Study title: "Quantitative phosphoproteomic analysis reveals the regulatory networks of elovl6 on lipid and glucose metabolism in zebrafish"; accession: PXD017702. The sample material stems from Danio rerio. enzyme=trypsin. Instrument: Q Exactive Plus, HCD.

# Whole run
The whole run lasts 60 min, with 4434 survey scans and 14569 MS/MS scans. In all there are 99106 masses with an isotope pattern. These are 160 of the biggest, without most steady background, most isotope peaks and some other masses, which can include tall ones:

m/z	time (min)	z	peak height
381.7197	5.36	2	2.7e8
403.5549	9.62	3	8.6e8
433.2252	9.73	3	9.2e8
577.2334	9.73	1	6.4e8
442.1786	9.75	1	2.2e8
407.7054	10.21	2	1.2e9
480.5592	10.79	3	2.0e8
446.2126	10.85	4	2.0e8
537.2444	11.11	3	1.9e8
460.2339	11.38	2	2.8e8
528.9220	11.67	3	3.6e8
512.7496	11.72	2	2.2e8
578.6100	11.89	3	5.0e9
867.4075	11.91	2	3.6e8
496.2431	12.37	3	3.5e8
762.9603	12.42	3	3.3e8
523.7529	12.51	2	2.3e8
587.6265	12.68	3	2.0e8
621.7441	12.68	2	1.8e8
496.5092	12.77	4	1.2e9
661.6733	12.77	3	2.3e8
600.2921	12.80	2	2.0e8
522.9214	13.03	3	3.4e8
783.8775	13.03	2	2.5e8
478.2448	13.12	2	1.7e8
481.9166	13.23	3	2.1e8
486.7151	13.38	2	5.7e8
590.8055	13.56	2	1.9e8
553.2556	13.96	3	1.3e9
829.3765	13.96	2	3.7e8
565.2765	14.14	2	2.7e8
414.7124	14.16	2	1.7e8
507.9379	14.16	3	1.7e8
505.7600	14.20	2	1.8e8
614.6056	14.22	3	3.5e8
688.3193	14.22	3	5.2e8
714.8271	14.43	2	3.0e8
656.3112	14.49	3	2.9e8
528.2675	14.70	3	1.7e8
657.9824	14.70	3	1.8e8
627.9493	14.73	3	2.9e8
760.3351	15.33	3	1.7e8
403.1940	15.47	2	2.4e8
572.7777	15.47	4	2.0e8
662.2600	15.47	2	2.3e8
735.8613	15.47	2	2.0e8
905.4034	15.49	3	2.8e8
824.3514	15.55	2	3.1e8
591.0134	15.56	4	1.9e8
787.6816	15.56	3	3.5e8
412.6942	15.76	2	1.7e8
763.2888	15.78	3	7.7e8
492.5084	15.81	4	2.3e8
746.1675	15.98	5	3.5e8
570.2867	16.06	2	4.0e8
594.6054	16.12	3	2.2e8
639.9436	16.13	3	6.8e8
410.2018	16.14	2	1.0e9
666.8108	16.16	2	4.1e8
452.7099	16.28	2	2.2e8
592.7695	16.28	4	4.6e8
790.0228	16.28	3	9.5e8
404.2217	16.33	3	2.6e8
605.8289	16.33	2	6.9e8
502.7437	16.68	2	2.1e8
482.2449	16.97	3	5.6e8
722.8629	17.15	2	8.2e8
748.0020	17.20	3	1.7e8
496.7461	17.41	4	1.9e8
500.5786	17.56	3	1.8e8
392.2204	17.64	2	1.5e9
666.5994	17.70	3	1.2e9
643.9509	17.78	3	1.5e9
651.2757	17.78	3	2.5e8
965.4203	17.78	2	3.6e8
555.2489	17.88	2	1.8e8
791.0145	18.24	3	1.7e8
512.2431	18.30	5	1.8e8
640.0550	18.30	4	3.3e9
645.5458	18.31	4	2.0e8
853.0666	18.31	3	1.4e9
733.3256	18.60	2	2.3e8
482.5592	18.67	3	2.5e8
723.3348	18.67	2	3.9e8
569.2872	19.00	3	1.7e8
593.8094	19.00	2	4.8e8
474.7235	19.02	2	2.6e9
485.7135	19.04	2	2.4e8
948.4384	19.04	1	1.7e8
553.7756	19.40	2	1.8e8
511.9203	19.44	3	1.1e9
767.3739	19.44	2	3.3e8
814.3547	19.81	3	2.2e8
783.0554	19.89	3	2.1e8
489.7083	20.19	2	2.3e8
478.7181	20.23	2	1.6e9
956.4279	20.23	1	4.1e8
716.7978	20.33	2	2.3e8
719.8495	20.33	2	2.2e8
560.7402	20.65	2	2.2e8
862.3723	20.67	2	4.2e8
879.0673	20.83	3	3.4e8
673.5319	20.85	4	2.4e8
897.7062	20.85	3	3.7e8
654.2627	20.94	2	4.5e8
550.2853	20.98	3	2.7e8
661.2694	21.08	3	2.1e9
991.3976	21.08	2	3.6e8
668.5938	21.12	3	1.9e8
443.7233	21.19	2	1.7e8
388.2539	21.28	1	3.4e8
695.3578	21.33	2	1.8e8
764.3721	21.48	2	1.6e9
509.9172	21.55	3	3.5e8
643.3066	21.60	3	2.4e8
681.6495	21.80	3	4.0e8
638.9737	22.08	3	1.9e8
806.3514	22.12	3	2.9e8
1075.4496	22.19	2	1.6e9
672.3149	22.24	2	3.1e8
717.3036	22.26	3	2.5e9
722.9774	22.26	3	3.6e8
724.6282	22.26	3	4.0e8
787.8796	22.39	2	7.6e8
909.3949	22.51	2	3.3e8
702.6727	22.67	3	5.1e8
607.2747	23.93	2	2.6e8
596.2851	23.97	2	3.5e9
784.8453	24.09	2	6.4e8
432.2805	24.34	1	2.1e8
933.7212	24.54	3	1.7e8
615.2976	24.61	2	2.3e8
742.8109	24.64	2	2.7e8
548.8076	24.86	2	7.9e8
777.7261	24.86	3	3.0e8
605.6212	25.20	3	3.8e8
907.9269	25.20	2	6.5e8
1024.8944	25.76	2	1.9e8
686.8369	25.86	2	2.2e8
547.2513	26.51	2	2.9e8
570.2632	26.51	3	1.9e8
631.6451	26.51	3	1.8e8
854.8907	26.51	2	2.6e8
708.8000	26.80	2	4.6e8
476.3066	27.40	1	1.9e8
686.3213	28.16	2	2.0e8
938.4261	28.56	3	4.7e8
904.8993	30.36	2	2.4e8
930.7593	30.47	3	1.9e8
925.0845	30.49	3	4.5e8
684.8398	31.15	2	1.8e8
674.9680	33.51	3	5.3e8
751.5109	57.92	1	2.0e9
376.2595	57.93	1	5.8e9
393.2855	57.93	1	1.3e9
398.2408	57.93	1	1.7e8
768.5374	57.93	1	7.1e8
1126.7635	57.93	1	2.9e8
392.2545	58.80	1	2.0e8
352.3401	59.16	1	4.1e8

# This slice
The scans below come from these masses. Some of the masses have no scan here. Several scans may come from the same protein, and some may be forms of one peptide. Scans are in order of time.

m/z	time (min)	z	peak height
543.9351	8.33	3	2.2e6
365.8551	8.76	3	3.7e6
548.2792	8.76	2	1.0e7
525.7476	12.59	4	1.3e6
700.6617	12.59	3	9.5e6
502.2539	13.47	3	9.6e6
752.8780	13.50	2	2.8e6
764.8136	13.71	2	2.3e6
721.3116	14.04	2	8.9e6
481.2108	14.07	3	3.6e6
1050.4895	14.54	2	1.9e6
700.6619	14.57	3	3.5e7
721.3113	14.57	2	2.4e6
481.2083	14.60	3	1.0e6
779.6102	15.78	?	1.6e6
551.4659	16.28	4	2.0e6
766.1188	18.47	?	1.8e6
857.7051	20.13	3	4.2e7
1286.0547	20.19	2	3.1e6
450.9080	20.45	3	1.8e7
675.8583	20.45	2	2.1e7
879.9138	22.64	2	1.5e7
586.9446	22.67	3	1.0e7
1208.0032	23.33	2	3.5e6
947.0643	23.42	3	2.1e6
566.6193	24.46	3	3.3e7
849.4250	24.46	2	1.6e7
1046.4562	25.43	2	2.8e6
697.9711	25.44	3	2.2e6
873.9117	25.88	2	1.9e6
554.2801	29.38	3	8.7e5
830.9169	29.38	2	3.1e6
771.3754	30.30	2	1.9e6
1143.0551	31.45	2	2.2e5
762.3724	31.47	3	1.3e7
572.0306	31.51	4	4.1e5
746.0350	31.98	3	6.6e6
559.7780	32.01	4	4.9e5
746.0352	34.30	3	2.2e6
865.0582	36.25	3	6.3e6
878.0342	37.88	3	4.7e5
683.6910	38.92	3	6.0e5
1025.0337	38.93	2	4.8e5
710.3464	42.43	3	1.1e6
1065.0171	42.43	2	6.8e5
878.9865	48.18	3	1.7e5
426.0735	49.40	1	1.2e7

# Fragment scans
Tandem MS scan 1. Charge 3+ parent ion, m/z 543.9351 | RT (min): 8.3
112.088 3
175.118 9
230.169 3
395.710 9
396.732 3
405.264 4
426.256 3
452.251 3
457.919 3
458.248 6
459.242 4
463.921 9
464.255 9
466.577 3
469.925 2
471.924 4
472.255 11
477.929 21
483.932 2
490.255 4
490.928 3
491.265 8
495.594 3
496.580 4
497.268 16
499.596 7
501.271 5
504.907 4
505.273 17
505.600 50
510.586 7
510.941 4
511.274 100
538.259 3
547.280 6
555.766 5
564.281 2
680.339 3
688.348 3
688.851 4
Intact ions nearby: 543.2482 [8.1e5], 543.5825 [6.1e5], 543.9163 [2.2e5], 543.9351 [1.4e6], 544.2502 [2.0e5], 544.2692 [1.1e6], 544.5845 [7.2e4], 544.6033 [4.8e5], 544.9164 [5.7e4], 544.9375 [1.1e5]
Peak labels: 511.274: precursor-H3PO4+++ | 395.710: y7++ | 175.118: y1 | 547.280: y5 | 112.088: imm. R-NH3 | 230.169: cleaved tag | 538.259: precursor-NH3+++
Rank 1: [+229.1629]-AS[+79.9663]SRESRPSSTR (prob. 0.40) / [+229.1629]-ASS[+79.9663]RESRPSSTR (prob. 0.30) / [+229.1629]-ASSRES[+79.9663]RPSSTR (prob. 0.15)
Localization is not certain.

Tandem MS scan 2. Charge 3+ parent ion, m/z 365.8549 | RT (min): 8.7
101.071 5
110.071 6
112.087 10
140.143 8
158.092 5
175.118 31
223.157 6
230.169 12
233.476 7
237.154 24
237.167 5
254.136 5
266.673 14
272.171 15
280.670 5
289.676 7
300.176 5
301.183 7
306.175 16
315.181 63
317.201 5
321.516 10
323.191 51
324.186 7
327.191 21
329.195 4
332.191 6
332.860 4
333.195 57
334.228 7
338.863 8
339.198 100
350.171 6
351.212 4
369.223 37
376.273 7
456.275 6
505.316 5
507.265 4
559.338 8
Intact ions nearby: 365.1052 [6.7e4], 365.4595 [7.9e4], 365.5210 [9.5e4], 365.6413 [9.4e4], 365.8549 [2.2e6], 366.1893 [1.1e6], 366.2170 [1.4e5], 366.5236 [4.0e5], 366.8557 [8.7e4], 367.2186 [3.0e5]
Peak labels: 315.181: b4-H3PO4++ | 333.195: precursor-H3PO4+++ | 369.223: y3 | 175.118: y1 | 237.154: b2++ | 272.171: y2 | 230.169: cleaved tag | 112.087: imm. R-NH3 | 456.275: b2-NH3 | 317.201: b1 | 280.670: b3++ | 158.092: y1-NH3 | 351.212: y3-H2O
Rank 1: [+229.1629]-SRSS[+79.9663]PPR (prob. 0.98)

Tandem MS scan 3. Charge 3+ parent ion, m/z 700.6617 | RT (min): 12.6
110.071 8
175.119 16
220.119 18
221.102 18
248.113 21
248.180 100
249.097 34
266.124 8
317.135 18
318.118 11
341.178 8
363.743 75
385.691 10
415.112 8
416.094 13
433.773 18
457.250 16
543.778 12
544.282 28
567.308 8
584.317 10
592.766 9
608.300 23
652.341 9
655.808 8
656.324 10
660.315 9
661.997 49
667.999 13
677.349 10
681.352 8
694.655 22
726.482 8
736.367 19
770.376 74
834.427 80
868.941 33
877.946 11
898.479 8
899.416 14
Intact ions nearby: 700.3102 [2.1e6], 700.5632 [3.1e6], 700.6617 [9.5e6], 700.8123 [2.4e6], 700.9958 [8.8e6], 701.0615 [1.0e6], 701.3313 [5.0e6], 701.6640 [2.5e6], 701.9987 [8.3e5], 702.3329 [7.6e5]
Peak labels: 770.376: y7 | 544.282: y5 | 694.655: precursor-H2O+++ | 457.250: y4 | 175.119: y1 | 899.416: y8 | 667.999: precursor-H3PO4+++ | 385.691: y7++ | 592.766: b8-NH3++ | 110.071: imm. H
Rank 1: [+229.1629]-QHS[+79.9663]PVSQQEPESPGQR (prob. 0.85)

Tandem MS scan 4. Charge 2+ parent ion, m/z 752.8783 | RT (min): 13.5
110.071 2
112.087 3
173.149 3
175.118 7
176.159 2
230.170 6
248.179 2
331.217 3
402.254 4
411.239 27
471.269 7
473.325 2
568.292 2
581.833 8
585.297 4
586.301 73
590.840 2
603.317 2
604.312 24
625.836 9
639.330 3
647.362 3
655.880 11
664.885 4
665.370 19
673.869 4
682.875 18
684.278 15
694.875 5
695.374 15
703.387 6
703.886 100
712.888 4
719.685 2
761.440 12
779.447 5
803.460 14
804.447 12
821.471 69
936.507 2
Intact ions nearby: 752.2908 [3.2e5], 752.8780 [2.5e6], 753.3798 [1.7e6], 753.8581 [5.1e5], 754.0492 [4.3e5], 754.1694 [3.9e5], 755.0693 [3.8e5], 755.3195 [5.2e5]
Peak labels: 703.886: precursor-H3PO4++ | 586.301: b4-H3PO4 | 821.471: y7 | 411.239: y7++ | 684.278: b4 | 804.447: y7-NH3 | 175.118: y1 | 471.269: y4 | 230.170: cleaved tag | 402.254: b2 | 112.087: imm. R-NH3 | 647.362: int PPRPAQ | 331.217: b1
Rank 1: [+229.1629]-TAS[+79.9663]DPPRPAQR (prob. 0.99)

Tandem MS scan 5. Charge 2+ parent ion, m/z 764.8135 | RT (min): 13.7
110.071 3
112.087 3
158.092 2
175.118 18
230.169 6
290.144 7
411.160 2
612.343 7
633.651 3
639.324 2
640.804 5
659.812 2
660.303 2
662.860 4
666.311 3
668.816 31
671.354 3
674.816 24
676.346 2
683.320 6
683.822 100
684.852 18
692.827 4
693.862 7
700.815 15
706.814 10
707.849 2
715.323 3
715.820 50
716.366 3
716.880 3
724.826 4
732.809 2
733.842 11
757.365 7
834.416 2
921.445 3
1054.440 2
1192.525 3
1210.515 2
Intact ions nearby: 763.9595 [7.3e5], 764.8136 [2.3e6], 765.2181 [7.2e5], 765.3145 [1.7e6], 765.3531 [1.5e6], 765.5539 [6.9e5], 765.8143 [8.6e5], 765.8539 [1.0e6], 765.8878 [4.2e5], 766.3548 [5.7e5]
Peak labels: 715.820: precursor-H3PO4++ | 175.118: y1 | 290.144: y2 | 230.169: cleaved tag | 112.087: imm. R-NH3 | 921.445: b6-CH4SO | 671.354: b4-CH4SO | 732.809: precursor-CH4SO++ | 1054.440: y9-H3PO4 | 834.416: b5-CH4SO | 158.092: y1-NH3
Rank 1: [+229.1629]-M[+15.9949]EQTYSSS[+79.9663]DR (prob. 0.25) / [+229.1629]-M[+15.9949]EQTYS[+79.9663]SSDR (prob. 0.25) / [+229.1629]-M[+15.9949]EQTYSS[+79.9663]SDR (prob. 0.20) / [+229.1629]-M[+15.9949]EQT[+79.9663]YSSSDR (prob. 0.15)
Localization is not certain.

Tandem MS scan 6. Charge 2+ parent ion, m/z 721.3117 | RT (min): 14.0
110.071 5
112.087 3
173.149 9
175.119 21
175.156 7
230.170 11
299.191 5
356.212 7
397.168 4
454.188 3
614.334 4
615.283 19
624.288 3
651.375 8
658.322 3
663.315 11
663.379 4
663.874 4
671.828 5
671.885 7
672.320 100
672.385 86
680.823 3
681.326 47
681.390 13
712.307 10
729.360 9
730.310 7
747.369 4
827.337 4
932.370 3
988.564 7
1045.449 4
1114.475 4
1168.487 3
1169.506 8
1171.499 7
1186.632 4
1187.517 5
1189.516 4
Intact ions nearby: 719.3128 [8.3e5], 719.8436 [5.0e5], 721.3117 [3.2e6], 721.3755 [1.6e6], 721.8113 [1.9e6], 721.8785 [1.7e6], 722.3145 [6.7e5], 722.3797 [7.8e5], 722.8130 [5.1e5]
Peak labels: 672.320: precursor-H3PO4++ | 175.119: y1 | 615.283: y5 | 230.170: cleaved tag | 712.307: b4 | 729.360: b5-H3PO4 | 730.310: y6 | 110.071: imm. H | 827.337: b5 | 1045.449: y9 | 614.334: b4-H3PO4 | 397.168: b1 | 932.370: y8 | 112.087: imm. R-NH3
Rank 1: [+229.1629]-S[+79.9663]LSDDTHSDR (prob. 0.99)

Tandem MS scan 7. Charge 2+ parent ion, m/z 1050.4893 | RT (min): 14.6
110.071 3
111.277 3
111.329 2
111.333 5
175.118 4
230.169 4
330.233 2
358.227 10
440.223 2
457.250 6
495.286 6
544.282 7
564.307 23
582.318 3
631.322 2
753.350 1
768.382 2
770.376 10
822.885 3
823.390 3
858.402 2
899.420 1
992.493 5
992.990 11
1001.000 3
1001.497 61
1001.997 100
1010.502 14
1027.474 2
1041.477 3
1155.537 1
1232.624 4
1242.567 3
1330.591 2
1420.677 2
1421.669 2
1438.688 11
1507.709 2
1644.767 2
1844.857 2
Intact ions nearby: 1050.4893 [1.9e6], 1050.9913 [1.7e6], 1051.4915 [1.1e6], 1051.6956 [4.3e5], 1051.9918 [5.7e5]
Same neutral mass as scan 3, in a different charge state, but 2 min later. Shared peaks include scan 3's y1, y4, y5, y7 and y8.
Peak labels: 1001.997: precursor-H3PO4++ isotope | 1001.497: precursor-H3PO4++ | 564.307: b3-H3PO4 | 1438.688: y13 | 770.376: y7 | 358.227: b1 | 544.282: y5 | 495.286: b2 | 457.250: y4 | 175.118: y1 | 230.169: cleaved tag | 1232.624: b9-H3PO4 | 823.390: y15-H3PO4++ isotope | 1242.567: y11 | 110.071: imm. H | 822.885: y15-H3PO4++ | 1041.477: precursor-H2O++ | 1507.709: y14-H3PO4 | 1644.767: y15-H3PO4 | 1421.669: y13-NH3 | 330.233: a1 | 440.223: y4-NH3 | 1420.677: y13-H2O | 858.402: b5 | 1330.591: b9 | 1027.474: y9 | 753.350: y7-NH3 | 1155.537: y10 | 899.420: y8
Rank 1: [+229.1629]-QHS[+79.9663]PVSQQEPESPGQR (prob. 0.99)

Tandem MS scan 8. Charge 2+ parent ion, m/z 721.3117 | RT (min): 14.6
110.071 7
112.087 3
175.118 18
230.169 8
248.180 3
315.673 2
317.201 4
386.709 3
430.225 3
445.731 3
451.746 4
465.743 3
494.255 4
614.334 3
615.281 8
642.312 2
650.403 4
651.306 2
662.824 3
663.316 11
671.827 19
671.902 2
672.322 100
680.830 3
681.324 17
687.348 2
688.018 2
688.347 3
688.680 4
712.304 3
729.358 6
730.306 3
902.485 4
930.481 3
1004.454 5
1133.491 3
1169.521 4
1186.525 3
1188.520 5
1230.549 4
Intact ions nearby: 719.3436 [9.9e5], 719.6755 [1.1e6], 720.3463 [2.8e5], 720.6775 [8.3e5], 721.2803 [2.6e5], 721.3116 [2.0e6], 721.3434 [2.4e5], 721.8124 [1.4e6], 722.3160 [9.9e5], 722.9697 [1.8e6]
The same precursor as scan 6. A modification may sit on another residue here, which would move the fragments between the two sites. The peaks in common include scan 6's b4, y1, y5 and y6.
Peak labels: 672.322: precursor-H3PO4++ | 175.118: y1 | 230.169: cleaved tag | 615.281: y5 | 110.071: imm. H | 729.358: b5-H3PO4 | 1169.521: b9-H3PO4 | 317.201: b1 | 730.306: y6 | 614.334: b4-H3PO4 | 112.087: imm. R-NH3 | 712.304: b4
Rank 1: [+229.1629]-SLS[+79.9663]DDTHSDR (prob. 0.85)

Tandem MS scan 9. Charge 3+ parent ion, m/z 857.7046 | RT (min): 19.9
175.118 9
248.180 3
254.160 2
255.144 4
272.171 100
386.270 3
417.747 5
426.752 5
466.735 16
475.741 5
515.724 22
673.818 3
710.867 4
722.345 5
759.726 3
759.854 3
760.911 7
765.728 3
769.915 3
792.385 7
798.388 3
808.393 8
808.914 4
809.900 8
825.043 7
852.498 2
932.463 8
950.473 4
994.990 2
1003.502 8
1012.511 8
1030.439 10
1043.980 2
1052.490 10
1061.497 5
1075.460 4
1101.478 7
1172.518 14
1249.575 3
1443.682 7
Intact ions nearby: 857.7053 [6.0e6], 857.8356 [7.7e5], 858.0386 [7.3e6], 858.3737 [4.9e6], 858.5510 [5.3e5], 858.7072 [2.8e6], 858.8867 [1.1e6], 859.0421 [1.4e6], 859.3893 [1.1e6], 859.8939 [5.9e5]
Peak labels: 272.171: y2 | 515.724: b6-H3PO4++ | 1030.439: b6-H3PO4 | 175.118: y1 | 1443.682: y13 | 825.043: precursor-H3PO4+++ | 1101.478: b17-H3PO4++ | 722.345: y13++ | 255.144: y2-NH3 | 386.270: b1 | 1249.575: y11 | 673.818: y12++ | 254.160: y2-H2O
Rank 1: [+229.1629]-RS[+79.9663]RS[+79.9663]AT[+79.9663]PPPSYVTNSNDPR (prob. 0.90)

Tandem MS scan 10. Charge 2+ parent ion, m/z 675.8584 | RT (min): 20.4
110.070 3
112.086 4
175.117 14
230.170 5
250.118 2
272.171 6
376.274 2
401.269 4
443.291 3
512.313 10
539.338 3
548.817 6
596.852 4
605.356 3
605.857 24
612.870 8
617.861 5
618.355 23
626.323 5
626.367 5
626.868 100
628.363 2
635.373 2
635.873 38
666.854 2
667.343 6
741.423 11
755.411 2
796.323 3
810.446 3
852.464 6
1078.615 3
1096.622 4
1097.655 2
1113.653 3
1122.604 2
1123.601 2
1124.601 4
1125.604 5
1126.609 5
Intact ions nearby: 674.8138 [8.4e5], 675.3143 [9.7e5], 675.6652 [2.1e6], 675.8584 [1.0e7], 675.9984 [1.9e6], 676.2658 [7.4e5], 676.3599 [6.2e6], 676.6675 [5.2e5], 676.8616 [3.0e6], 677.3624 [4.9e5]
Peak labels: 626.868: precursor-H3PO4++ | 175.117: y1 | 741.423: y6 | 512.313: b3-H3PO4 | 667.343: precursor-NH3++ | 626.367: y5-H2O | 230.170: cleaved tag | 112.086: imm. R-NH3 | 443.291: b2 | 810.446: y7-H3PO4 | 1078.615: b8-H3PO4 | 666.854: precursor-H2O++
Rank 1: [+229.1629]-GRS[+79.9663]PINLER (prob. 0.90)

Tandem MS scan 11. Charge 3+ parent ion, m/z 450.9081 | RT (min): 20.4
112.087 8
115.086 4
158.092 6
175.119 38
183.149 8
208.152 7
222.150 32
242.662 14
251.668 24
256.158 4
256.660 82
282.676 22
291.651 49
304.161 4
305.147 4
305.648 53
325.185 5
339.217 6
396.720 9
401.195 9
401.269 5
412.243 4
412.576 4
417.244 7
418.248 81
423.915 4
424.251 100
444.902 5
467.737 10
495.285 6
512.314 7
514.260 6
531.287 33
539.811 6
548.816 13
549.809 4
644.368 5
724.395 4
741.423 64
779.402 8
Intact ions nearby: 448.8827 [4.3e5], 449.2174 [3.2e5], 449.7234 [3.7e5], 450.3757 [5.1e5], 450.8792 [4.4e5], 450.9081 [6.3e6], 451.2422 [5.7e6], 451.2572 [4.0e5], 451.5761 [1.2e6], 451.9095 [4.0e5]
Peak labels: 256.660: b3-H3PO4++ | 418.248: precursor-H3PO4+++ | 741.423: y6 | 305.648: b3++ | 175.119: y1 | 531.287: y4 | 222.150: b2++ | 467.737: b6++ | 112.087: imm. R-NH3 | 512.314: b3-H3PO4 | 417.244: y3 | 514.260: y4-NH3 | 158.092: y1-NH3 | 539.811: b8-H3PO4++ | 644.368: y5 | 444.902: precursor-H2O+++ | 325.185: int PIN | 304.161: y2 | 724.395: y6-NH3
Rank 1: [+229.1629]-GRS[+79.9663]PINLER (prob. 0.99)

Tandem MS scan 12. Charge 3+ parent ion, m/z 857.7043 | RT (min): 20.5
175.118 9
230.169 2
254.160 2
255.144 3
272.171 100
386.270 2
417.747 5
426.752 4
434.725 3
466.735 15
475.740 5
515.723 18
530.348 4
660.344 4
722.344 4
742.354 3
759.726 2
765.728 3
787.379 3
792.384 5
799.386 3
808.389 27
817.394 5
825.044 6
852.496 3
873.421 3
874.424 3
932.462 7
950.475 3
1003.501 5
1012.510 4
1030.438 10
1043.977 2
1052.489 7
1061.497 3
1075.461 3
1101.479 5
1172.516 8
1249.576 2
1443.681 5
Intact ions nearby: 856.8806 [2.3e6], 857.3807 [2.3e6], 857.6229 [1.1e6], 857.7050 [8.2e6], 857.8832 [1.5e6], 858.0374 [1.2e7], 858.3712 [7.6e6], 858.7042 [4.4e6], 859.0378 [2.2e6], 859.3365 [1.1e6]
The same precursor as scan 9. Shared peaks include that scan's b1, y1, y2, y11, y13 and y13++.
Peak labels: 272.171: y2 | 515.723: b6-H3PO4++ | 1030.438: b6-H3PO4 | 175.118: y1 | 825.044: precursor-H3PO4+++ | 1443.681: y13 | 1101.479: b17-H3PO4++ | 722.344: y13++ | 255.144: y2-NH3 | 799.386: y15-H3PO4++ | 386.270: b1 | 254.160: y2-H2O | 1249.576: y11 | 230.169: cleaved tag
Rank 1: [+229.1629]-RS[+79.9663]RS[+79.9663]AT[+79.9663]PPPSYVTNSNDPR (prob. 0.90)

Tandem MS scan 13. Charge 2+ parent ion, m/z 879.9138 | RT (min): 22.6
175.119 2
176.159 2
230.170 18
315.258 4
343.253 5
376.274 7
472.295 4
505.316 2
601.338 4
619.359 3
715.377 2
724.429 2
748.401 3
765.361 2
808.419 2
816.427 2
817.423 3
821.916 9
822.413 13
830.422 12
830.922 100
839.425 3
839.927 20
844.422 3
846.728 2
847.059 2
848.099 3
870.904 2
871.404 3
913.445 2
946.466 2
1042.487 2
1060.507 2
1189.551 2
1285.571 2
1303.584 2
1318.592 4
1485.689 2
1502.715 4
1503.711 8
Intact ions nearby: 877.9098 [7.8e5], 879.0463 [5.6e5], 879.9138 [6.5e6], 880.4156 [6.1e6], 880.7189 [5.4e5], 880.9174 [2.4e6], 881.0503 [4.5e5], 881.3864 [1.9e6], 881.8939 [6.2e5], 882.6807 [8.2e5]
Peak labels: 830.922: precursor-H3PO4++ | 230.170: cleaved tag | 376.274: y1 | 343.253: b1 | 472.295: b2 | 315.258: a1 | 601.338: b3 | 1318.592: y9-H3PO4 | 871.404: precursor-NH3++ | 817.423: y5-H3PO4 | 844.422: b5 | 748.401: y4 | 619.359: y3 | 870.904: precursor-H2O++ | 913.445: b6-H3PO4 | 1189.551: y8-H3PO4 | 1285.571: b9-H3PO4 | 715.377: b4 | 1060.507: y7-H3PO4 | 505.316: y2 | 1042.487: b7-H3PO4 | 946.466: y6-H3PO4 | 816.427: a5
Rank 1: [+229.1629]-IEENES[+79.9663]ENEK[+229.1629] (prob. 0.99)

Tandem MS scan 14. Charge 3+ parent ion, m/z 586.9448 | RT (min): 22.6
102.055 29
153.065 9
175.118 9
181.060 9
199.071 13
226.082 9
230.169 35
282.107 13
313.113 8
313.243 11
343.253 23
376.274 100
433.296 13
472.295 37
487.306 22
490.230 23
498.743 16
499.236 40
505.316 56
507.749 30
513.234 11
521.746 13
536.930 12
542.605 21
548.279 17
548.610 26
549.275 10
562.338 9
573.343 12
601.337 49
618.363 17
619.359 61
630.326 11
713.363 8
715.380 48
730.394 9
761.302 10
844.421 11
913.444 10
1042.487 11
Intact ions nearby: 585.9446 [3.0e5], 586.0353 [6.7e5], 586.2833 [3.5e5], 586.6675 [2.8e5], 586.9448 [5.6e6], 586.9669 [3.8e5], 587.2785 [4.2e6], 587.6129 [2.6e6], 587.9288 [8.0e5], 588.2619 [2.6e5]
The same neutral mass as scan 13, at another charge and at about the same time. The peaks in common include scan 13's b1, b2, b3, b4, b5, y1, y2 and y3.
Peak labels: 376.274: y1 | 619.359: y3 | 505.316: y2 | 601.337: b3 | 715.380: b4 | 472.295: b2 | 230.169: cleaved tag | 102.055: imm. E | 343.253: b1 | 487.306: y2-H2O | 573.343: a3 | 844.421: b5 | 1042.487: b7-H3PO4 | 913.444: b6-H3PO4 | 730.394: y4-H2O
Rank 1: [+229.1629]-IEENES[+79.9663]ENEK[+229.1629] (prob. 0.99)

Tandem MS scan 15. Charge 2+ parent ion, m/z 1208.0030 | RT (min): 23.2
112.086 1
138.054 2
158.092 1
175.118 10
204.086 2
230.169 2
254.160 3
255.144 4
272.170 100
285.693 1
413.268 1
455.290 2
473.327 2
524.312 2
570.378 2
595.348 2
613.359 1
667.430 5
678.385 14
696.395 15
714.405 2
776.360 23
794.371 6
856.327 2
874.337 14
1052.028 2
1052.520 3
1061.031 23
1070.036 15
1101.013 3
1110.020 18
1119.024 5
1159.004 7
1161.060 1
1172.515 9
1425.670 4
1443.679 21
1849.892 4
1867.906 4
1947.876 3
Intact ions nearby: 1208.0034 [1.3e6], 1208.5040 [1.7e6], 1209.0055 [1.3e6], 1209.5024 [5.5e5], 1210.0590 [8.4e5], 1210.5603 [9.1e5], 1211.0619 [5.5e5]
Peak labels: 272.170: y2 | 874.337: b5-H2O | 175.118: y1 | 1159.004: precursor-H3PO4++ | 794.371: b5-H3PO4 | 1425.670: y13-H3PO4 | 255.144: y2-NH3 | 254.160: y2-H2O | 230.169: cleaved tag | 455.290: b2-H3PO4 | 613.359: b4-H3PO4 | 112.086: imm. R-NH3 | 158.092: y1-NH3
Rank 1: [+229.1629]-S[+79.9663]RSAT[+79.9663]PPPSYVTNS[+79.9663]NDPR (prob. 0.25) / [+229.1629]-S[+79.9663]RSAT[+79.9663]PPPS[+79.9663]YVTNSNDPR (prob. 0.15) / [+229.1629]-S[+79.9663]RSAT[+79.9663]PPPSYVT[+79.9663]NSNDPR (prob. 0.10) / [+229.1629]-SRS[+79.9663]AT[+79.9663]PPPSYVTNS[+79.9663]NDPR (prob. 0.10)
Localization is not certain.

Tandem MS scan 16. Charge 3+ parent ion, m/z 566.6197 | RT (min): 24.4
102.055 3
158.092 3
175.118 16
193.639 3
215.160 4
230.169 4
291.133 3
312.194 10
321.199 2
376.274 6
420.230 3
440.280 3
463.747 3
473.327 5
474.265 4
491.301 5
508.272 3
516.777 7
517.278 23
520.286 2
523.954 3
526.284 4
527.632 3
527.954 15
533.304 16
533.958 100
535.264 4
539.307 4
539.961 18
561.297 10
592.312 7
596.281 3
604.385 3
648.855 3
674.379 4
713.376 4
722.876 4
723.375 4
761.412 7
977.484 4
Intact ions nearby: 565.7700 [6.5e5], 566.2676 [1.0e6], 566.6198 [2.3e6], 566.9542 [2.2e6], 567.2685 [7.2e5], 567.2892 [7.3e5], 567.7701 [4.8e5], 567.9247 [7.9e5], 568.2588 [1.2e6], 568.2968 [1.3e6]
Peak labels: 533.958: precursor-H3PO4+++ | 175.118: y1 | 312.194: b4-H3PO4++ | 561.297: y5 | 761.412: y7 | 592.312: b10-H3PO4++ | 713.376: b12-H3PO4++ | 977.484: y9 | 474.265: y4 | 230.169: cleaved tag | 674.379: y6 | 420.230: b6-H3PO4++ | 102.055: imm. E | 440.280: b2-NH3 | 158.092: y1-NH3 | 463.747: b7-H3PO4++ | 193.639: b1++ | 648.855: b11-H3PO4++ | 520.286: b8-H3PO4++
Rank 1: [+229.1629]-RAPS[+79.9663]SESLSGLER (prob. 0.95)

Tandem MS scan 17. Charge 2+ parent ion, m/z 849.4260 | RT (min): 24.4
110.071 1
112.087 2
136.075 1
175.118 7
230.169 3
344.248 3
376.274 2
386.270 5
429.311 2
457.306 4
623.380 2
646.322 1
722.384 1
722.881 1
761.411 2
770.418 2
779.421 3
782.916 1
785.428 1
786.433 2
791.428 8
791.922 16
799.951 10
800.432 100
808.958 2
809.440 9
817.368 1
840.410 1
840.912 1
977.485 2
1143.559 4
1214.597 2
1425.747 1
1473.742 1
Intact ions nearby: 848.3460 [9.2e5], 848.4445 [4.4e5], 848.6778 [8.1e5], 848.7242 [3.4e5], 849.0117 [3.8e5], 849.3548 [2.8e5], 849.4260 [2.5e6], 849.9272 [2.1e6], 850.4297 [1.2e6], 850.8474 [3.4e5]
The same neutral mass as scan 16, at another charge and at about the same time. Shared peaks include that scan's y1, y7 and y9.
Peak labels: 800.432: precursor-H3PO4++ | 175.118: y1 | 386.270: b1 | 1143.559: y11-H3PO4 | 457.306: b2 | 230.169: cleaved tag | 977.485: y9 | 761.411: y7 | 1214.597: y12-H3PO4 | 623.380: b4-H3PO4 | 112.087: imm. R-NH3 | 429.311: a2 | 1425.747: b12-H3PO4 | 840.912: precursor-NH3++ | 840.410: precursor-H2O++
Rank 1: [+229.1629]-RAPS[+79.9663]SESLSGLER (prob. 0.90)

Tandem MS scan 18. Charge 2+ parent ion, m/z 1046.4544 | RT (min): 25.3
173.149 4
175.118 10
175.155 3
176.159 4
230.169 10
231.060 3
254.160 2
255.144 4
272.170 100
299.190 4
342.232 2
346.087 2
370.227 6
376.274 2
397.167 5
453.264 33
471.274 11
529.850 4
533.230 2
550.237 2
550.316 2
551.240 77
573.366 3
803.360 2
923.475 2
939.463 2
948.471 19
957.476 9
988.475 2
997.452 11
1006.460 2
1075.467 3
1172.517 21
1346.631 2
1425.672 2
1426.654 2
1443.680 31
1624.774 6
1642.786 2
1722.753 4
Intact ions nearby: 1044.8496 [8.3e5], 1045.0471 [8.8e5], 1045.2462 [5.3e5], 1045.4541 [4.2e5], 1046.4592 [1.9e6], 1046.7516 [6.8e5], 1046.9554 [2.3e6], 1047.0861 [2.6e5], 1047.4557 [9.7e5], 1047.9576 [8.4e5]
Against scan 12, the neutral mass is about 479.20 Da lighter. Shared peaks include scan 12's y1, y2 and y13.
Peak labels: 272.170: y2 | 551.240: b3-H3PO4 | 1443.680: y13 | 997.452: precursor-H3PO4++ | 230.169: cleaved tag | 175.118: y1 | 370.227: b2-H3PO4 | 397.167: b1 | 255.144: y2-NH3 | 1722.753: b14-H3PO4 | 1426.654: y13-NH3 | 1346.631: y12 | 803.360: y7 | 1425.672: y13-H2O | 254.160: y2-H2O
Rank 1: [+229.1629]-S[+79.9663]AT[+79.9663]PPPSYVTNSNDPR (prob. 0.90)

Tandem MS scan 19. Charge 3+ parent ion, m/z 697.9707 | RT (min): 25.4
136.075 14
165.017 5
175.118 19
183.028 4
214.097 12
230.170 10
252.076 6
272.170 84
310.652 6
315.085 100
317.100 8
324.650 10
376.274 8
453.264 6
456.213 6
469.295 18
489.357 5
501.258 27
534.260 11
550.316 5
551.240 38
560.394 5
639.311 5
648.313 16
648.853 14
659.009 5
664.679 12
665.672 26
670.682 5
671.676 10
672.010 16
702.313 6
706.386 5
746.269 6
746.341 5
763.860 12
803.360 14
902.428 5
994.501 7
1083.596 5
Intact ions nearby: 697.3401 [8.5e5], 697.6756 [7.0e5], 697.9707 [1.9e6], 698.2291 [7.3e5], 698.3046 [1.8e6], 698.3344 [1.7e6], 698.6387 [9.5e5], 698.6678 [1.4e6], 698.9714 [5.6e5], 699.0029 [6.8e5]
The same neutral mass as scan 18, at another charge and at about the same time. The peaks in common include that scan's y1, y2 and y7.
Peak labels: 272.170: y2 | 551.240: b3-H3PO4 | 175.118: y1 | 136.075: imm. Y | 803.360: y7 | 763.860: y14-H3PO4++ | 230.170: cleaved tag | 702.313: y6 | 746.269: b4 | 902.428: y8
Rank 1: [+229.1629]-S[+79.9663]AT[+79.9663]PPPSYVTNSNDPR (prob. 0.99)

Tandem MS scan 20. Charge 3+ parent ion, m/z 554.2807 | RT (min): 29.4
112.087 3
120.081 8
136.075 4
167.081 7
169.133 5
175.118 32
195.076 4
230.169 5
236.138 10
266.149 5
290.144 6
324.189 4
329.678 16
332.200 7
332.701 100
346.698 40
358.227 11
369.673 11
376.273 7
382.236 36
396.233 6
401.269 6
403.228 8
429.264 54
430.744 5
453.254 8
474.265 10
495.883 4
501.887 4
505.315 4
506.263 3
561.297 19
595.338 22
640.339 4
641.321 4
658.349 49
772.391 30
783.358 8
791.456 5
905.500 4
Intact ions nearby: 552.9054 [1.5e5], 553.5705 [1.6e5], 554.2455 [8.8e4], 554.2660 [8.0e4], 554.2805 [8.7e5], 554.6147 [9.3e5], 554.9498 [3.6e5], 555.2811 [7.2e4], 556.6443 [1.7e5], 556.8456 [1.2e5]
Peak labels: 429.264: b2 | 658.349: y6 | 175.118: y1 | 772.391: y7 | 595.338: b4-H3PO4 | 561.297: y5 | 329.678: y6++ | 358.227: b1 | 474.265: y4 | 403.228: y3 | 401.269: a2 | 290.144: y2 | 230.169: cleaved tag | 791.456: b6-H3PO4 | 640.339: y6-H2O | 641.321: y6-NH3 | 905.500: b7-H3PO4 | 112.087: imm. R-NH3
Rank 1: [+229.1629]-QAPS[+79.9663]PVNPSALDR (prob. 0.99)

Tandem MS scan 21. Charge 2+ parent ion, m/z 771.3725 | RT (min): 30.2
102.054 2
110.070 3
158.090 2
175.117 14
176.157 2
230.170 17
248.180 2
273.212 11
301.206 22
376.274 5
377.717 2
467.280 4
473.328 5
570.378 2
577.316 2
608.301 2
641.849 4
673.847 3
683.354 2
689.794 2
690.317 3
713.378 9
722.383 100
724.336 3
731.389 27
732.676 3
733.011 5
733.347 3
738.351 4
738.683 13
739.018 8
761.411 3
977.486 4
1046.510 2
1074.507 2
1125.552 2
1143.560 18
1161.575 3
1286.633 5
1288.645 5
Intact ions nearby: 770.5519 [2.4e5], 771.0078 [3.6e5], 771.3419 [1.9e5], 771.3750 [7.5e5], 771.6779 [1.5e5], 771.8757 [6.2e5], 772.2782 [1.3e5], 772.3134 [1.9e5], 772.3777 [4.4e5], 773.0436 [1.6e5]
Against scan 16, this peptide measures about 156.11 Da lighter. The peaks in common include scan 16's y1, y7 and y9.
Peak labels: 722.383: precursor-H3PO4++ | 301.206: b1 | 1143.560: y11-H3PO4 | 230.170: cleaved tag | 175.117: y1 | 273.212: a1 | 977.486: y9 | 467.280: b3-H3PO4 | 761.411: y7 | 683.354: b5-H3PO4 | 102.054: imm. E | 1046.510: y10-H3PO4 | 158.090: y1-NH3
Rank 1: [+229.1629]-APS[+79.9663]SESLSGLER (prob. 0.75)

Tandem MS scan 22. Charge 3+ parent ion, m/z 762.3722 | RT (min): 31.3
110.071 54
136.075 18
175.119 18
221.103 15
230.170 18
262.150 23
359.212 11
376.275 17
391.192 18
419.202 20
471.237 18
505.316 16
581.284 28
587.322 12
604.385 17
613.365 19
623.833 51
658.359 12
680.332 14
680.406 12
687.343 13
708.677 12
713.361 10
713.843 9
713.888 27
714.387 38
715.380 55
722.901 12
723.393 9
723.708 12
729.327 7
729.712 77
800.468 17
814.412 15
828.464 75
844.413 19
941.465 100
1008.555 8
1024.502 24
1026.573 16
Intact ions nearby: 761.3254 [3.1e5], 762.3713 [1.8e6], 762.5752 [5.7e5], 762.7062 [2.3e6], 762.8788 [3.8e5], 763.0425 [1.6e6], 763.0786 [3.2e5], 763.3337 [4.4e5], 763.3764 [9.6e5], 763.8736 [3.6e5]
Peak labels: 941.465: y8 | 729.712: precursor-H3PO4+++ | 828.464: b6 | 715.380: b5 | 110.071: imm. H | 623.833: b10-H3PO4++ | 581.284: y10-H3PO4++ | 1024.502: y9-H3PO4 | 262.150: y2 | 844.413: y7 | 175.119: y1 | 471.237: y8++ | 230.170: cleaved tag | 391.192: y3 | 800.468: a6 | 1026.573: b8 | 680.332: y12-H3PO4++ | 587.322: b3 | 658.359: b4 | 359.212: b1 | 1008.555: b8-H2O | 729.327: y12++
Rank 1: [+229.1629]-EVEAGLPTHT[+79.9663]PPLQDESR (prob. 0.99)

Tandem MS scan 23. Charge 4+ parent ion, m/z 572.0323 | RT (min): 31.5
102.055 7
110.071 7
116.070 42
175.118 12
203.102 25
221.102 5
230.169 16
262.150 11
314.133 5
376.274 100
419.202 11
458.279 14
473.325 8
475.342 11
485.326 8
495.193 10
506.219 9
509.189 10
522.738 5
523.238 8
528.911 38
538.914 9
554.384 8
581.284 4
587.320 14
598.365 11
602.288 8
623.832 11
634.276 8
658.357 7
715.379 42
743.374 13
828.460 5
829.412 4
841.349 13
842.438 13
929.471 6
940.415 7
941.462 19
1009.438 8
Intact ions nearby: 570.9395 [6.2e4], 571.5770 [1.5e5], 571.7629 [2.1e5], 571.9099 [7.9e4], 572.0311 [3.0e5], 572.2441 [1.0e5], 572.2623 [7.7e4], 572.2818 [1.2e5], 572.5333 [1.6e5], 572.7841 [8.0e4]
The same neutral mass as scan 22, in a different charge state and at about the same time. Shared peaks include scan 22's b3, b4, b5, b6, y1, y2 and y8.
Peak labels: 715.379: b5 | 941.462: y8 | 230.169: cleaved tag | 587.320: b3 | 458.279: b2 | 175.118: y1 | 262.150: y2 | 623.832: b10-H3PO4++ | 506.219: y4 | 634.276: y5 | 110.071: imm. H | 102.055: imm. E | 658.357: b4 | 828.460: b6 | 581.284: y10-H3PO4++
Rank 1: [+229.1629]-EVEAGLPTHT[+79.9663]PPLQDESR (prob. 0.90) / [+229.1629]-EVEAGLPT[+79.9663]HTPPLQDESR (prob. 0.05)
Localization is not certain.

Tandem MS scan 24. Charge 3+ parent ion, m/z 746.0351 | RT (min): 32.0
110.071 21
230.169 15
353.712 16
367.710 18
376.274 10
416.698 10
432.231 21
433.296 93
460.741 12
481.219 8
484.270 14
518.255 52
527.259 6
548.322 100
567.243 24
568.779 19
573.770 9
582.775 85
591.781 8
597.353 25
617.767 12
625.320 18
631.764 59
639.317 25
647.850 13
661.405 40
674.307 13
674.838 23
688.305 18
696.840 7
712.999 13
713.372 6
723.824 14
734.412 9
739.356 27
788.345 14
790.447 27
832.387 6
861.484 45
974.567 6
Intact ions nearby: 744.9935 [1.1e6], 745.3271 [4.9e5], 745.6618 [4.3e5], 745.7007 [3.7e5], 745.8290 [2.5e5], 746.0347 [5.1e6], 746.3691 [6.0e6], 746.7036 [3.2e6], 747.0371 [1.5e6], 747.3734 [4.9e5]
Peak labels: 548.322: y3 | 433.296: y2 | 582.775: b9-H3PO4++ | 631.764: b9++ | 518.255: b8-H3PO4++ | 861.484: y6 | 661.405: y4 | 790.447: y5 | 739.356: b12-H3PO4++ | 639.317: b10-H3PO4++ | 597.353: b4-H3PO4 | 567.243: b8++ | 674.838: b11-H3PO4++ | 110.071: imm. H | 432.231: b6-H3PO4++ | 688.305: b10++ | 367.710: b5-H3PO4++ | 230.169: cleaved tag | 723.824: b11++ | 788.345: b12++ | 484.270: b3-H3PO4 | 460.741: b7-H3PO4++ | 376.274: y1 | 416.698: b5++ | 734.412: b5-H3PO4 | 481.219: b6++ | 974.567: y7 | 832.387: b5 | 713.372: precursor-H3PO4+++
Rank 1: [+229.1629]-QGS[+79.9663]LHEGDEIAEIN[+0.9840]GK[+229.1629] (prob. 0.90)

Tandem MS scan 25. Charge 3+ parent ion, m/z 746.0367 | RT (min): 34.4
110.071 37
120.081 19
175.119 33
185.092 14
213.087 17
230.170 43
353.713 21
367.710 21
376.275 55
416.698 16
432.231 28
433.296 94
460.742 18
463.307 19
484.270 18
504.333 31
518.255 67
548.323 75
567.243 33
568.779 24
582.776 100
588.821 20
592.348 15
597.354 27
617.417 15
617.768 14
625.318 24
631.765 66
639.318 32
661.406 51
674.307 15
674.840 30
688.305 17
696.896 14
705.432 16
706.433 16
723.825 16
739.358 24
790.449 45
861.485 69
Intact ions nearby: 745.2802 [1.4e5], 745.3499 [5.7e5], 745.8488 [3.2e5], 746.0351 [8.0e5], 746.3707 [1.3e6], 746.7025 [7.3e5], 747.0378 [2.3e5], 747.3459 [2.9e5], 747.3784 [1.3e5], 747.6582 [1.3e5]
The same precursor as scan 24, but 2 min later. The peaks in common include scan 24's b10++, b11++, y1, y2, y3, y4, y5 and y6.
Peak labels: 582.776: b9-H3PO4++ | 433.296: y2 | 548.323: y3 | 861.485: y6 | 518.255: b8-H3PO4++ | 631.765: b9++ | 376.275: y1 | 661.406: y4 | 790.449: y5 | 230.170: cleaved tag | 110.071: imm. H | 567.243: b8++ | 639.318: b10-H3PO4++ | 674.840: b11-H3PO4++ | 432.231: b6-H3PO4++ | 597.354: b4-H3PO4 | 739.358: b12-H3PO4++ | 367.710: b5-H3PO4++ | 460.742: b7-H3PO4++ | 484.270: b3-H3PO4 | 688.305: b10++ | 416.698: b5++ | 723.825: b11++
Rank 1: [+229.1629]-QGS[+79.9663]LHEGDEIAEIN[+0.9840]GK[+229.1629] (prob. 0.90)

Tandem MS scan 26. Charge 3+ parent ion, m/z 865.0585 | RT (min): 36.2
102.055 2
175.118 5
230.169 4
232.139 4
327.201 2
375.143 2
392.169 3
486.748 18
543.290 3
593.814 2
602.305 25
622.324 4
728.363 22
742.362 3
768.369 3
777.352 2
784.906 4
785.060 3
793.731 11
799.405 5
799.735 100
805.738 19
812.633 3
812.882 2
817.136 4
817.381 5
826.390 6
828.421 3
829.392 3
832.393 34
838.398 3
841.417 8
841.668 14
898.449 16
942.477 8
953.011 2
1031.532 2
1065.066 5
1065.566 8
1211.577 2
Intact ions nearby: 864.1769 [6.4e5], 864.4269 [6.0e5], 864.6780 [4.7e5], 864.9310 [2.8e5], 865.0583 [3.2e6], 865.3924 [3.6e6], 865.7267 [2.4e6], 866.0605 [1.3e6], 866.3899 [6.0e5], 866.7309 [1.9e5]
Peak labels: 832.393: precursor-H3PO4+++ | 602.305: y5 | 728.363: b12-H3PO4++ | 486.748: b7-H3PO4++ | 942.477: y9-H3PO4 | 175.118: y1 | 784.906: b13-H3PO4++ | 230.169: cleaved tag | 232.139: y2 | 622.324: b10-H3PO4++ | 829.392: y8-H3PO4 | 828.421: b14-H3PO4++ | 392.169: y3 | 742.362: y7-H3PO4 | 543.290: b8-H3PO4++ | 1211.577: y12-H3PO4 | 593.814: b9-H3PO4++ | 102.055: imm. E | 375.143: y3-NH3 | 777.352: b12++
Rank 1: [+229.1629]-T[+79.9663]TASREDLTGPDISAS[+79.9663]PLC[+57.0215]GR (prob. 0.40) / [+229.1629]-TTAS[+79.9663]REDLTGPDISAS[+79.9663]PLC[+57.0215]GR (prob. 0.30) / [+229.1629]-TT[+79.9663]ASREDLTGPDISAS[+79.9663]PLC[+57.0215]GR (prob. 0.25)
Localization is not certain.

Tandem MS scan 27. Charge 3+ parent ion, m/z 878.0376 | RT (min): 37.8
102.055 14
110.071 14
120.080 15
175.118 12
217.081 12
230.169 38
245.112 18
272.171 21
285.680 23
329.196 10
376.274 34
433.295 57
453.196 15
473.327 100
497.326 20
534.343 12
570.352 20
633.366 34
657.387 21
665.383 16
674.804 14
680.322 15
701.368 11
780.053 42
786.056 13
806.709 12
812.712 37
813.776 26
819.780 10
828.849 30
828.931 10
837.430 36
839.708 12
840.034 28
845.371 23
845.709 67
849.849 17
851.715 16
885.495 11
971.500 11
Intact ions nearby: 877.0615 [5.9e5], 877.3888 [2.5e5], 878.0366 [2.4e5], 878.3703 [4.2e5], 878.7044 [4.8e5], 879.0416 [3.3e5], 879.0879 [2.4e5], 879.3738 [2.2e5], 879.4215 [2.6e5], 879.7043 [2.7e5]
Peak labels: none made
Rank 1: unassigned

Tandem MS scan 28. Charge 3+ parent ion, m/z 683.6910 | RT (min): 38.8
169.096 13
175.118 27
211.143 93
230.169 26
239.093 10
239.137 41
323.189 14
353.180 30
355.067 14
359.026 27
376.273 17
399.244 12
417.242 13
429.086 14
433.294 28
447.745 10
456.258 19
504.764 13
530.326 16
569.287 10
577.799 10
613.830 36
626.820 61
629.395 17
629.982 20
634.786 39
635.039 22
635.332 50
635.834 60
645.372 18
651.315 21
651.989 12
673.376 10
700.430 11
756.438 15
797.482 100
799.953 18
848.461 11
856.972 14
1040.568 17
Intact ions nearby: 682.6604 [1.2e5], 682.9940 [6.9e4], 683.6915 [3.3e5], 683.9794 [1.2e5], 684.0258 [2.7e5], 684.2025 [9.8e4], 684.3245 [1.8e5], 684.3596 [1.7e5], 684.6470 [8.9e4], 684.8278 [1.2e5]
Peak labels: 797.482: y7 | 239.137: b2-H3PO4 | 353.180: b3-H3PO4 | 175.118: y1 | 230.169: cleaved tag | 456.258: b6-H3PO4++ | 799.953: y12++ | 629.395: y5 | 1040.568: y9 | 530.326: y4 | 756.438: y11++ | 856.972: y13++ | 417.242: y3 | 399.244: y7++ | 700.430: y6 | 848.461: y13-NH3++ | 577.799: b8-H3PO4++ | 673.376: int NSNK[+229.1629]
Rank 1: [+42.0106]-T[+79.9663]LNSNK[+229.1629]NEPAVILER (prob. 0.99)

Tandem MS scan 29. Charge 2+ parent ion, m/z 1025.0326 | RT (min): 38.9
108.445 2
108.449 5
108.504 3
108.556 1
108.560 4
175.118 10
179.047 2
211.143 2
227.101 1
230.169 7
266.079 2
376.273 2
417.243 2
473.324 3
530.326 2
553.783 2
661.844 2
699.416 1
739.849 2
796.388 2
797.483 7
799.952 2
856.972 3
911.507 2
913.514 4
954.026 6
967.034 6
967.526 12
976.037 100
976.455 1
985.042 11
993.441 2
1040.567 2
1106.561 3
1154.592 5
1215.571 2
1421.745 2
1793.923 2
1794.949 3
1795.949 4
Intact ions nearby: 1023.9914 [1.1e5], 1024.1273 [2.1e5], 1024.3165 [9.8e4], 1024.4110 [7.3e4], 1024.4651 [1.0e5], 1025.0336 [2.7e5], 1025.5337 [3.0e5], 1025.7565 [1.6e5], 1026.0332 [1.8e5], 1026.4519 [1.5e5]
Same neutral mass as scan 28, at another charge and at about the same time. Recurring here: scan 28's y1, y3, y4, y7, y9, y12++ and y13++.
Peak labels: 976.037: precursor-H3PO4++ | 175.118: y1 | 230.169: cleaved tag | 797.483: y7 | 1154.592: b8-H3PO4 | 913.514: y14++ | 856.972: y13++ | 530.326: y4 | 1040.567: y9 | 799.952: y12++ | 417.243: y3 | 1421.745: b11-H3PO4 | 661.844: b10-H3PO4++ | 911.507: b6-H3PO4 | 227.101: int EP | 699.416: y10++
Rank 1: [+42.0106]-T[+79.9663]LNSNK[+229.1629]NEPAVILER (prob. 0.99)

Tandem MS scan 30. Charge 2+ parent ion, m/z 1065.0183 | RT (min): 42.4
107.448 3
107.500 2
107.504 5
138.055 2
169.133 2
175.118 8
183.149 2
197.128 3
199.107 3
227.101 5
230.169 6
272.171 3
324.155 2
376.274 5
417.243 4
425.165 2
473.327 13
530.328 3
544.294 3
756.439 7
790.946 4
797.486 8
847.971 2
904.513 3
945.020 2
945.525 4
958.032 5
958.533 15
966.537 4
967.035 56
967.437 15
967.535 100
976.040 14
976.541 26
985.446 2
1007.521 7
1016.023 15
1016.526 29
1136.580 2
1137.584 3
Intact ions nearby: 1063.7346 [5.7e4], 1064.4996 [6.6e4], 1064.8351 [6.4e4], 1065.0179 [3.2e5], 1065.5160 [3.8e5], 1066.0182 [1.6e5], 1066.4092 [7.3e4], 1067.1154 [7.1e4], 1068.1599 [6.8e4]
Relative to scan 28, the neutral mass is about 79.97 Da heavier. The peaks in common include scan 28's y1, y3, y4, y7 and y11++.
Peak labels: 1016.526: precursor-H3PO4++ isotope | 1016.023: precursor-H3PO4++ | 797.486: y7 | 175.118: y1 | 756.439: y11++ | 230.169: cleaved tag | 417.243: y3 | 790.946: y12-H3PO4++ | 904.513: y14-H3PO4++ | 530.328: y4 | 847.971: y13-H3PO4++
Rank 1: [+42.0106]-T[+79.9663]LNS[+79.9663]NK[+229.1629]NEPAVILER (prob. 0.90)

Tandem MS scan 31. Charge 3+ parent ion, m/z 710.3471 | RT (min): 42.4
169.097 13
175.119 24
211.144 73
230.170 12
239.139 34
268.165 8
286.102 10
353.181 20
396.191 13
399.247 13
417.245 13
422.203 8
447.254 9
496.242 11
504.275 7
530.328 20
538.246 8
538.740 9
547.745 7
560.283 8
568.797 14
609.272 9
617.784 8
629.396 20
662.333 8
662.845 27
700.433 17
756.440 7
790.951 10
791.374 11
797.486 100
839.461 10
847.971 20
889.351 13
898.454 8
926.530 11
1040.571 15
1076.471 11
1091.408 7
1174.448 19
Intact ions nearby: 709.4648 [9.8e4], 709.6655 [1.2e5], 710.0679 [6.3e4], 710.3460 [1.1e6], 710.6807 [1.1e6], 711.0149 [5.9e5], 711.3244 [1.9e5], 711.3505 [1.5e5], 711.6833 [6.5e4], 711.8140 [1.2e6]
The same neutral mass as scan 30, in a different charge state and at about the same time. Recurring here: that scan's y1, y3, y4, y7 and y11++.
Peak labels: 797.486: y7 | 239.139: b2-H3PO4 | 175.119: y1 | 530.328: y4 | 629.396: y5 | 847.971: y13-H3PO4++ | 353.181: b3-H3PO4 | 700.433: y6 | 1040.571: y9 | 169.097: int PA | 399.247: y7++ | 417.245: y3 | 230.170: cleaved tag | 496.242: b6-H3PO4++ | 926.530: y8 | 790.951: y12-H3PO4++ | 617.784: b8-H3PO4++ | 268.165: int PAV | 756.440: y11++
Rank 1: [+42.0106]-T[+79.9663]LNS[+79.9663]NK[+229.1629]NEPAVILER (prob. 0.99)

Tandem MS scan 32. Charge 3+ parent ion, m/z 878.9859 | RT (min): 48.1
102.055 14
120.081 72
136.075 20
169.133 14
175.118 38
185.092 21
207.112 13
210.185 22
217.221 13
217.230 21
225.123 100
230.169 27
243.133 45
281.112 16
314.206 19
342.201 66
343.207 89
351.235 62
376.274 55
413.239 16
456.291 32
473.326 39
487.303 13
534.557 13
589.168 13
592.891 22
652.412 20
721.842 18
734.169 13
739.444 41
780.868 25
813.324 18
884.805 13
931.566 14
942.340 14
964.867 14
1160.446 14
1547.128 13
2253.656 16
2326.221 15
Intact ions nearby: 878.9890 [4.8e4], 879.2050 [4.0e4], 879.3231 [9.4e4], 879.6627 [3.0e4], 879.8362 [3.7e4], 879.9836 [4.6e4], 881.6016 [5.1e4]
Peak labels: none made
Rank 1: no confident match

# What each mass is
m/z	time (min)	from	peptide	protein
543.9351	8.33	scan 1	[+229.1629]-AS[+79.9663]SRESRPSSTR (site uncertain)	ncoa5
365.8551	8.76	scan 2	[+229.1629]-SRSS[+79.9663]PPR	ncoa5
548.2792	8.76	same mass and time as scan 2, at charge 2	[+229.1629]-SRSS[+79.9663]PPR	ncoa5
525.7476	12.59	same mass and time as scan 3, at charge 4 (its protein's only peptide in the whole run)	[+229.1629]-QHS[+79.9663]PVSQQEPESPGQR	arfgef1 (rests on one peptide)
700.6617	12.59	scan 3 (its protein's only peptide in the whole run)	[+229.1629]-QHS[+79.9663]PVSQQEPESPGQR	arfgef1 (rests on one peptide)
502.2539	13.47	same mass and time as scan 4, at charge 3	[+229.1629]-TAS[+79.9663]DPPRPAQR	mtmr11
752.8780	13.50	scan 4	[+229.1629]-TAS[+79.9663]DPPRPAQR	mtmr11
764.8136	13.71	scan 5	[+229.1629]-M[+15.9949]EQTYSSS[+79.9663]DR (site uncertain)	utrn
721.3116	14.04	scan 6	[+229.1629]-S[+79.9663]LSDDTHSDR	utrn
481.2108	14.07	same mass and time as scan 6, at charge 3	[+229.1629]-S[+79.9663]LSDDTHSDR	utrn
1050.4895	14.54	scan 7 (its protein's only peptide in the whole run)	[+229.1629]-QHS[+79.9663]PVSQQEPESPGQR	arfgef1 (rests on one peptide)
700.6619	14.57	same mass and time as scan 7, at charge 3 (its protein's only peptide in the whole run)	[+229.1629]-QHS[+79.9663]PVSQQEPESPGQR	arfgef1 (rests on one peptide)
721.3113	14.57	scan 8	[+229.1629]-SLS[+79.9663]DDTHSDR	utrn
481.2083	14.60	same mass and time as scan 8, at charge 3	[+229.1629]-SLS[+79.9663]DDTHSDR	utrn
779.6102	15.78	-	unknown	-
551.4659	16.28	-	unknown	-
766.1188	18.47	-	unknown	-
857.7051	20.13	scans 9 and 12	[+229.1629]-RS[+79.9663]RS[+79.9663]AT[+79.9663]PPPSYVTNSNDPR	ncoa5
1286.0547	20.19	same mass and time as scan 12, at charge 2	[+229.1629]-RS[+79.9663]RS[+79.9663]AT[+79.9663]PPPSYVTNSNDPR	ncoa5
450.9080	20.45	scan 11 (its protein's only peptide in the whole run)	[+229.1629]-GRS[+79.9663]PINLER	rlim (rests on one peptide)
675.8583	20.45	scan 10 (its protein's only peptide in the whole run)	[+229.1629]-GRS[+79.9663]PINLER	rlim (rests on one peptide)
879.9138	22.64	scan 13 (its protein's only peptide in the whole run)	[+229.1629]-IEENES[+79.9663]ENEK[+229.1629]	ddx51 (rests on one peptide)
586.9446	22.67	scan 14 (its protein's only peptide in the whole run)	[+229.1629]-IEENES[+79.9663]ENEK[+229.1629]	ddx51 (rests on one peptide)
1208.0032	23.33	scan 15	[+229.1629]-S[+79.9663]RSAT[+79.9663]PPPSYVTNS[+79.9663]NDPR (only a guess)	ncoa5, if the peptide is right
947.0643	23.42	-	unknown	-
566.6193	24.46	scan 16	[+229.1629]-RAPS[+79.9663]SESLSGLER	mtmr11
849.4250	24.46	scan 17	[+229.1629]-RAPS[+79.9663]SESLSGLER	mtmr11
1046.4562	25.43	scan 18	[+229.1629]-S[+79.9663]AT[+79.9663]PPPSYVTNSNDPR	ncoa5
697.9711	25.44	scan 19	[+229.1629]-S[+79.9663]AT[+79.9663]PPPSYVTNSNDPR	ncoa5
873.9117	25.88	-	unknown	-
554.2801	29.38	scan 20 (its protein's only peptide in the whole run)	[+229.1629]-QAPS[+79.9663]PVNPSALDR	dab2ipb (rests on one peptide)
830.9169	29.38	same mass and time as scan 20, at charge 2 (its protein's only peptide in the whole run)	[+229.1629]-QAPS[+79.9663]PVNPSALDR	dab2ipb (rests on one peptide)
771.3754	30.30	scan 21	[+229.1629]-APS[+79.9663]SESLSGLER (uncertain)	mtmr11, if the peptide is right
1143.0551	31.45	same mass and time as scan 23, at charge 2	[+229.1629]-EVEAGLPTHT[+79.9663]PPLQDESR (site uncertain)	utrn
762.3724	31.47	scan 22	[+229.1629]-EVEAGLPTHT[+79.9663]PPLQDESR	utrn
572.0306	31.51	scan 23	[+229.1629]-EVEAGLPTHT[+79.9663]PPLQDESR (site uncertain)	utrn
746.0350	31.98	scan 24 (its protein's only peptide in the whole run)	[+229.1629]-QGS[+79.9663]LHEGDEIAEIN[+0.9840]GK[+229.1629]	mpp1 (rests on one peptide)
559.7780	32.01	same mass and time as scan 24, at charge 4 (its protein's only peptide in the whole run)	[+229.1629]-QGS[+79.9663]LHEGDEIAEIN[+0.9840]GK[+229.1629]	mpp1 (rests on one peptide)
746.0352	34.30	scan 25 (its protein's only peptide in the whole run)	[+229.1629]-QGS[+79.9663]LHEGDEIAEIN[+0.9840]GK[+229.1629]	mpp1 (rests on one peptide)
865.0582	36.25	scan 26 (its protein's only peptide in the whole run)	[+229.1629]-T[+79.9663]TASREDLTGPDISAS[+79.9663]PLC[+57.0215]GR (site uncertain)	ralgps2 (rests on one peptide)
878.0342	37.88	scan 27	unknown	-
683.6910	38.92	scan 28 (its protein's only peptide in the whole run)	[+42.0106]-T[+79.9663]LNSNK[+229.1629]NEPAVILER	mpp1 (rests on one peptide)
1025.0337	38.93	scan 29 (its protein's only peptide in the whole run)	[+42.0106]-T[+79.9663]LNSNK[+229.1629]NEPAVILER	mpp1 (rests on one peptide)
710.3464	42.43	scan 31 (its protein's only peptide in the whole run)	[+42.0106]-T[+79.9663]LNS[+79.9663]NK[+229.1629]NEPAVILER	mpp1 (rests on one peptide)
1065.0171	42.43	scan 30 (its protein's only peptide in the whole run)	[+42.0106]-T[+79.9663]LNS[+79.9663]NK[+229.1629]NEPAVILER	mpp1 (rests on one peptide)
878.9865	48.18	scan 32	unknown	-
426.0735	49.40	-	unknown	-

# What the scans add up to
- Scans 1, 2, 9, 12, 18 and 19: 4 peptides of Nuclear receptor coactivator 5 isoform X1 (ncoa5, A0A8M2BDI8). These scans cover residues 5-23, 104-110 and 146-157 of its 622 residues. Scan 15 may belong here too.
- Scans 4, 16 and 17: 2 peptides of Myotubularin-related protein 11 isoform X1 (mtmr11, A0AC58HF49). These scans cover residues 613-625 and 767-777 of its 814 residues. Scan 21 may belong here too.
- Scans 5, 6, 8, 22 and 23: 3 peptides of Utrophin isoform X1 (utrn, A0AC58INB8). These scans cover residues 667-676, 2171-2188 and 2210-2219 of its 3523 residues.
- Scans 24, 25, 28, 29, 30 and 31: 2 peptides of 55 kDa erythrocyte membrane protein (mpp1, Q6NWY1). These scans cover residues 2-16 and 110-125 of its 468 residues.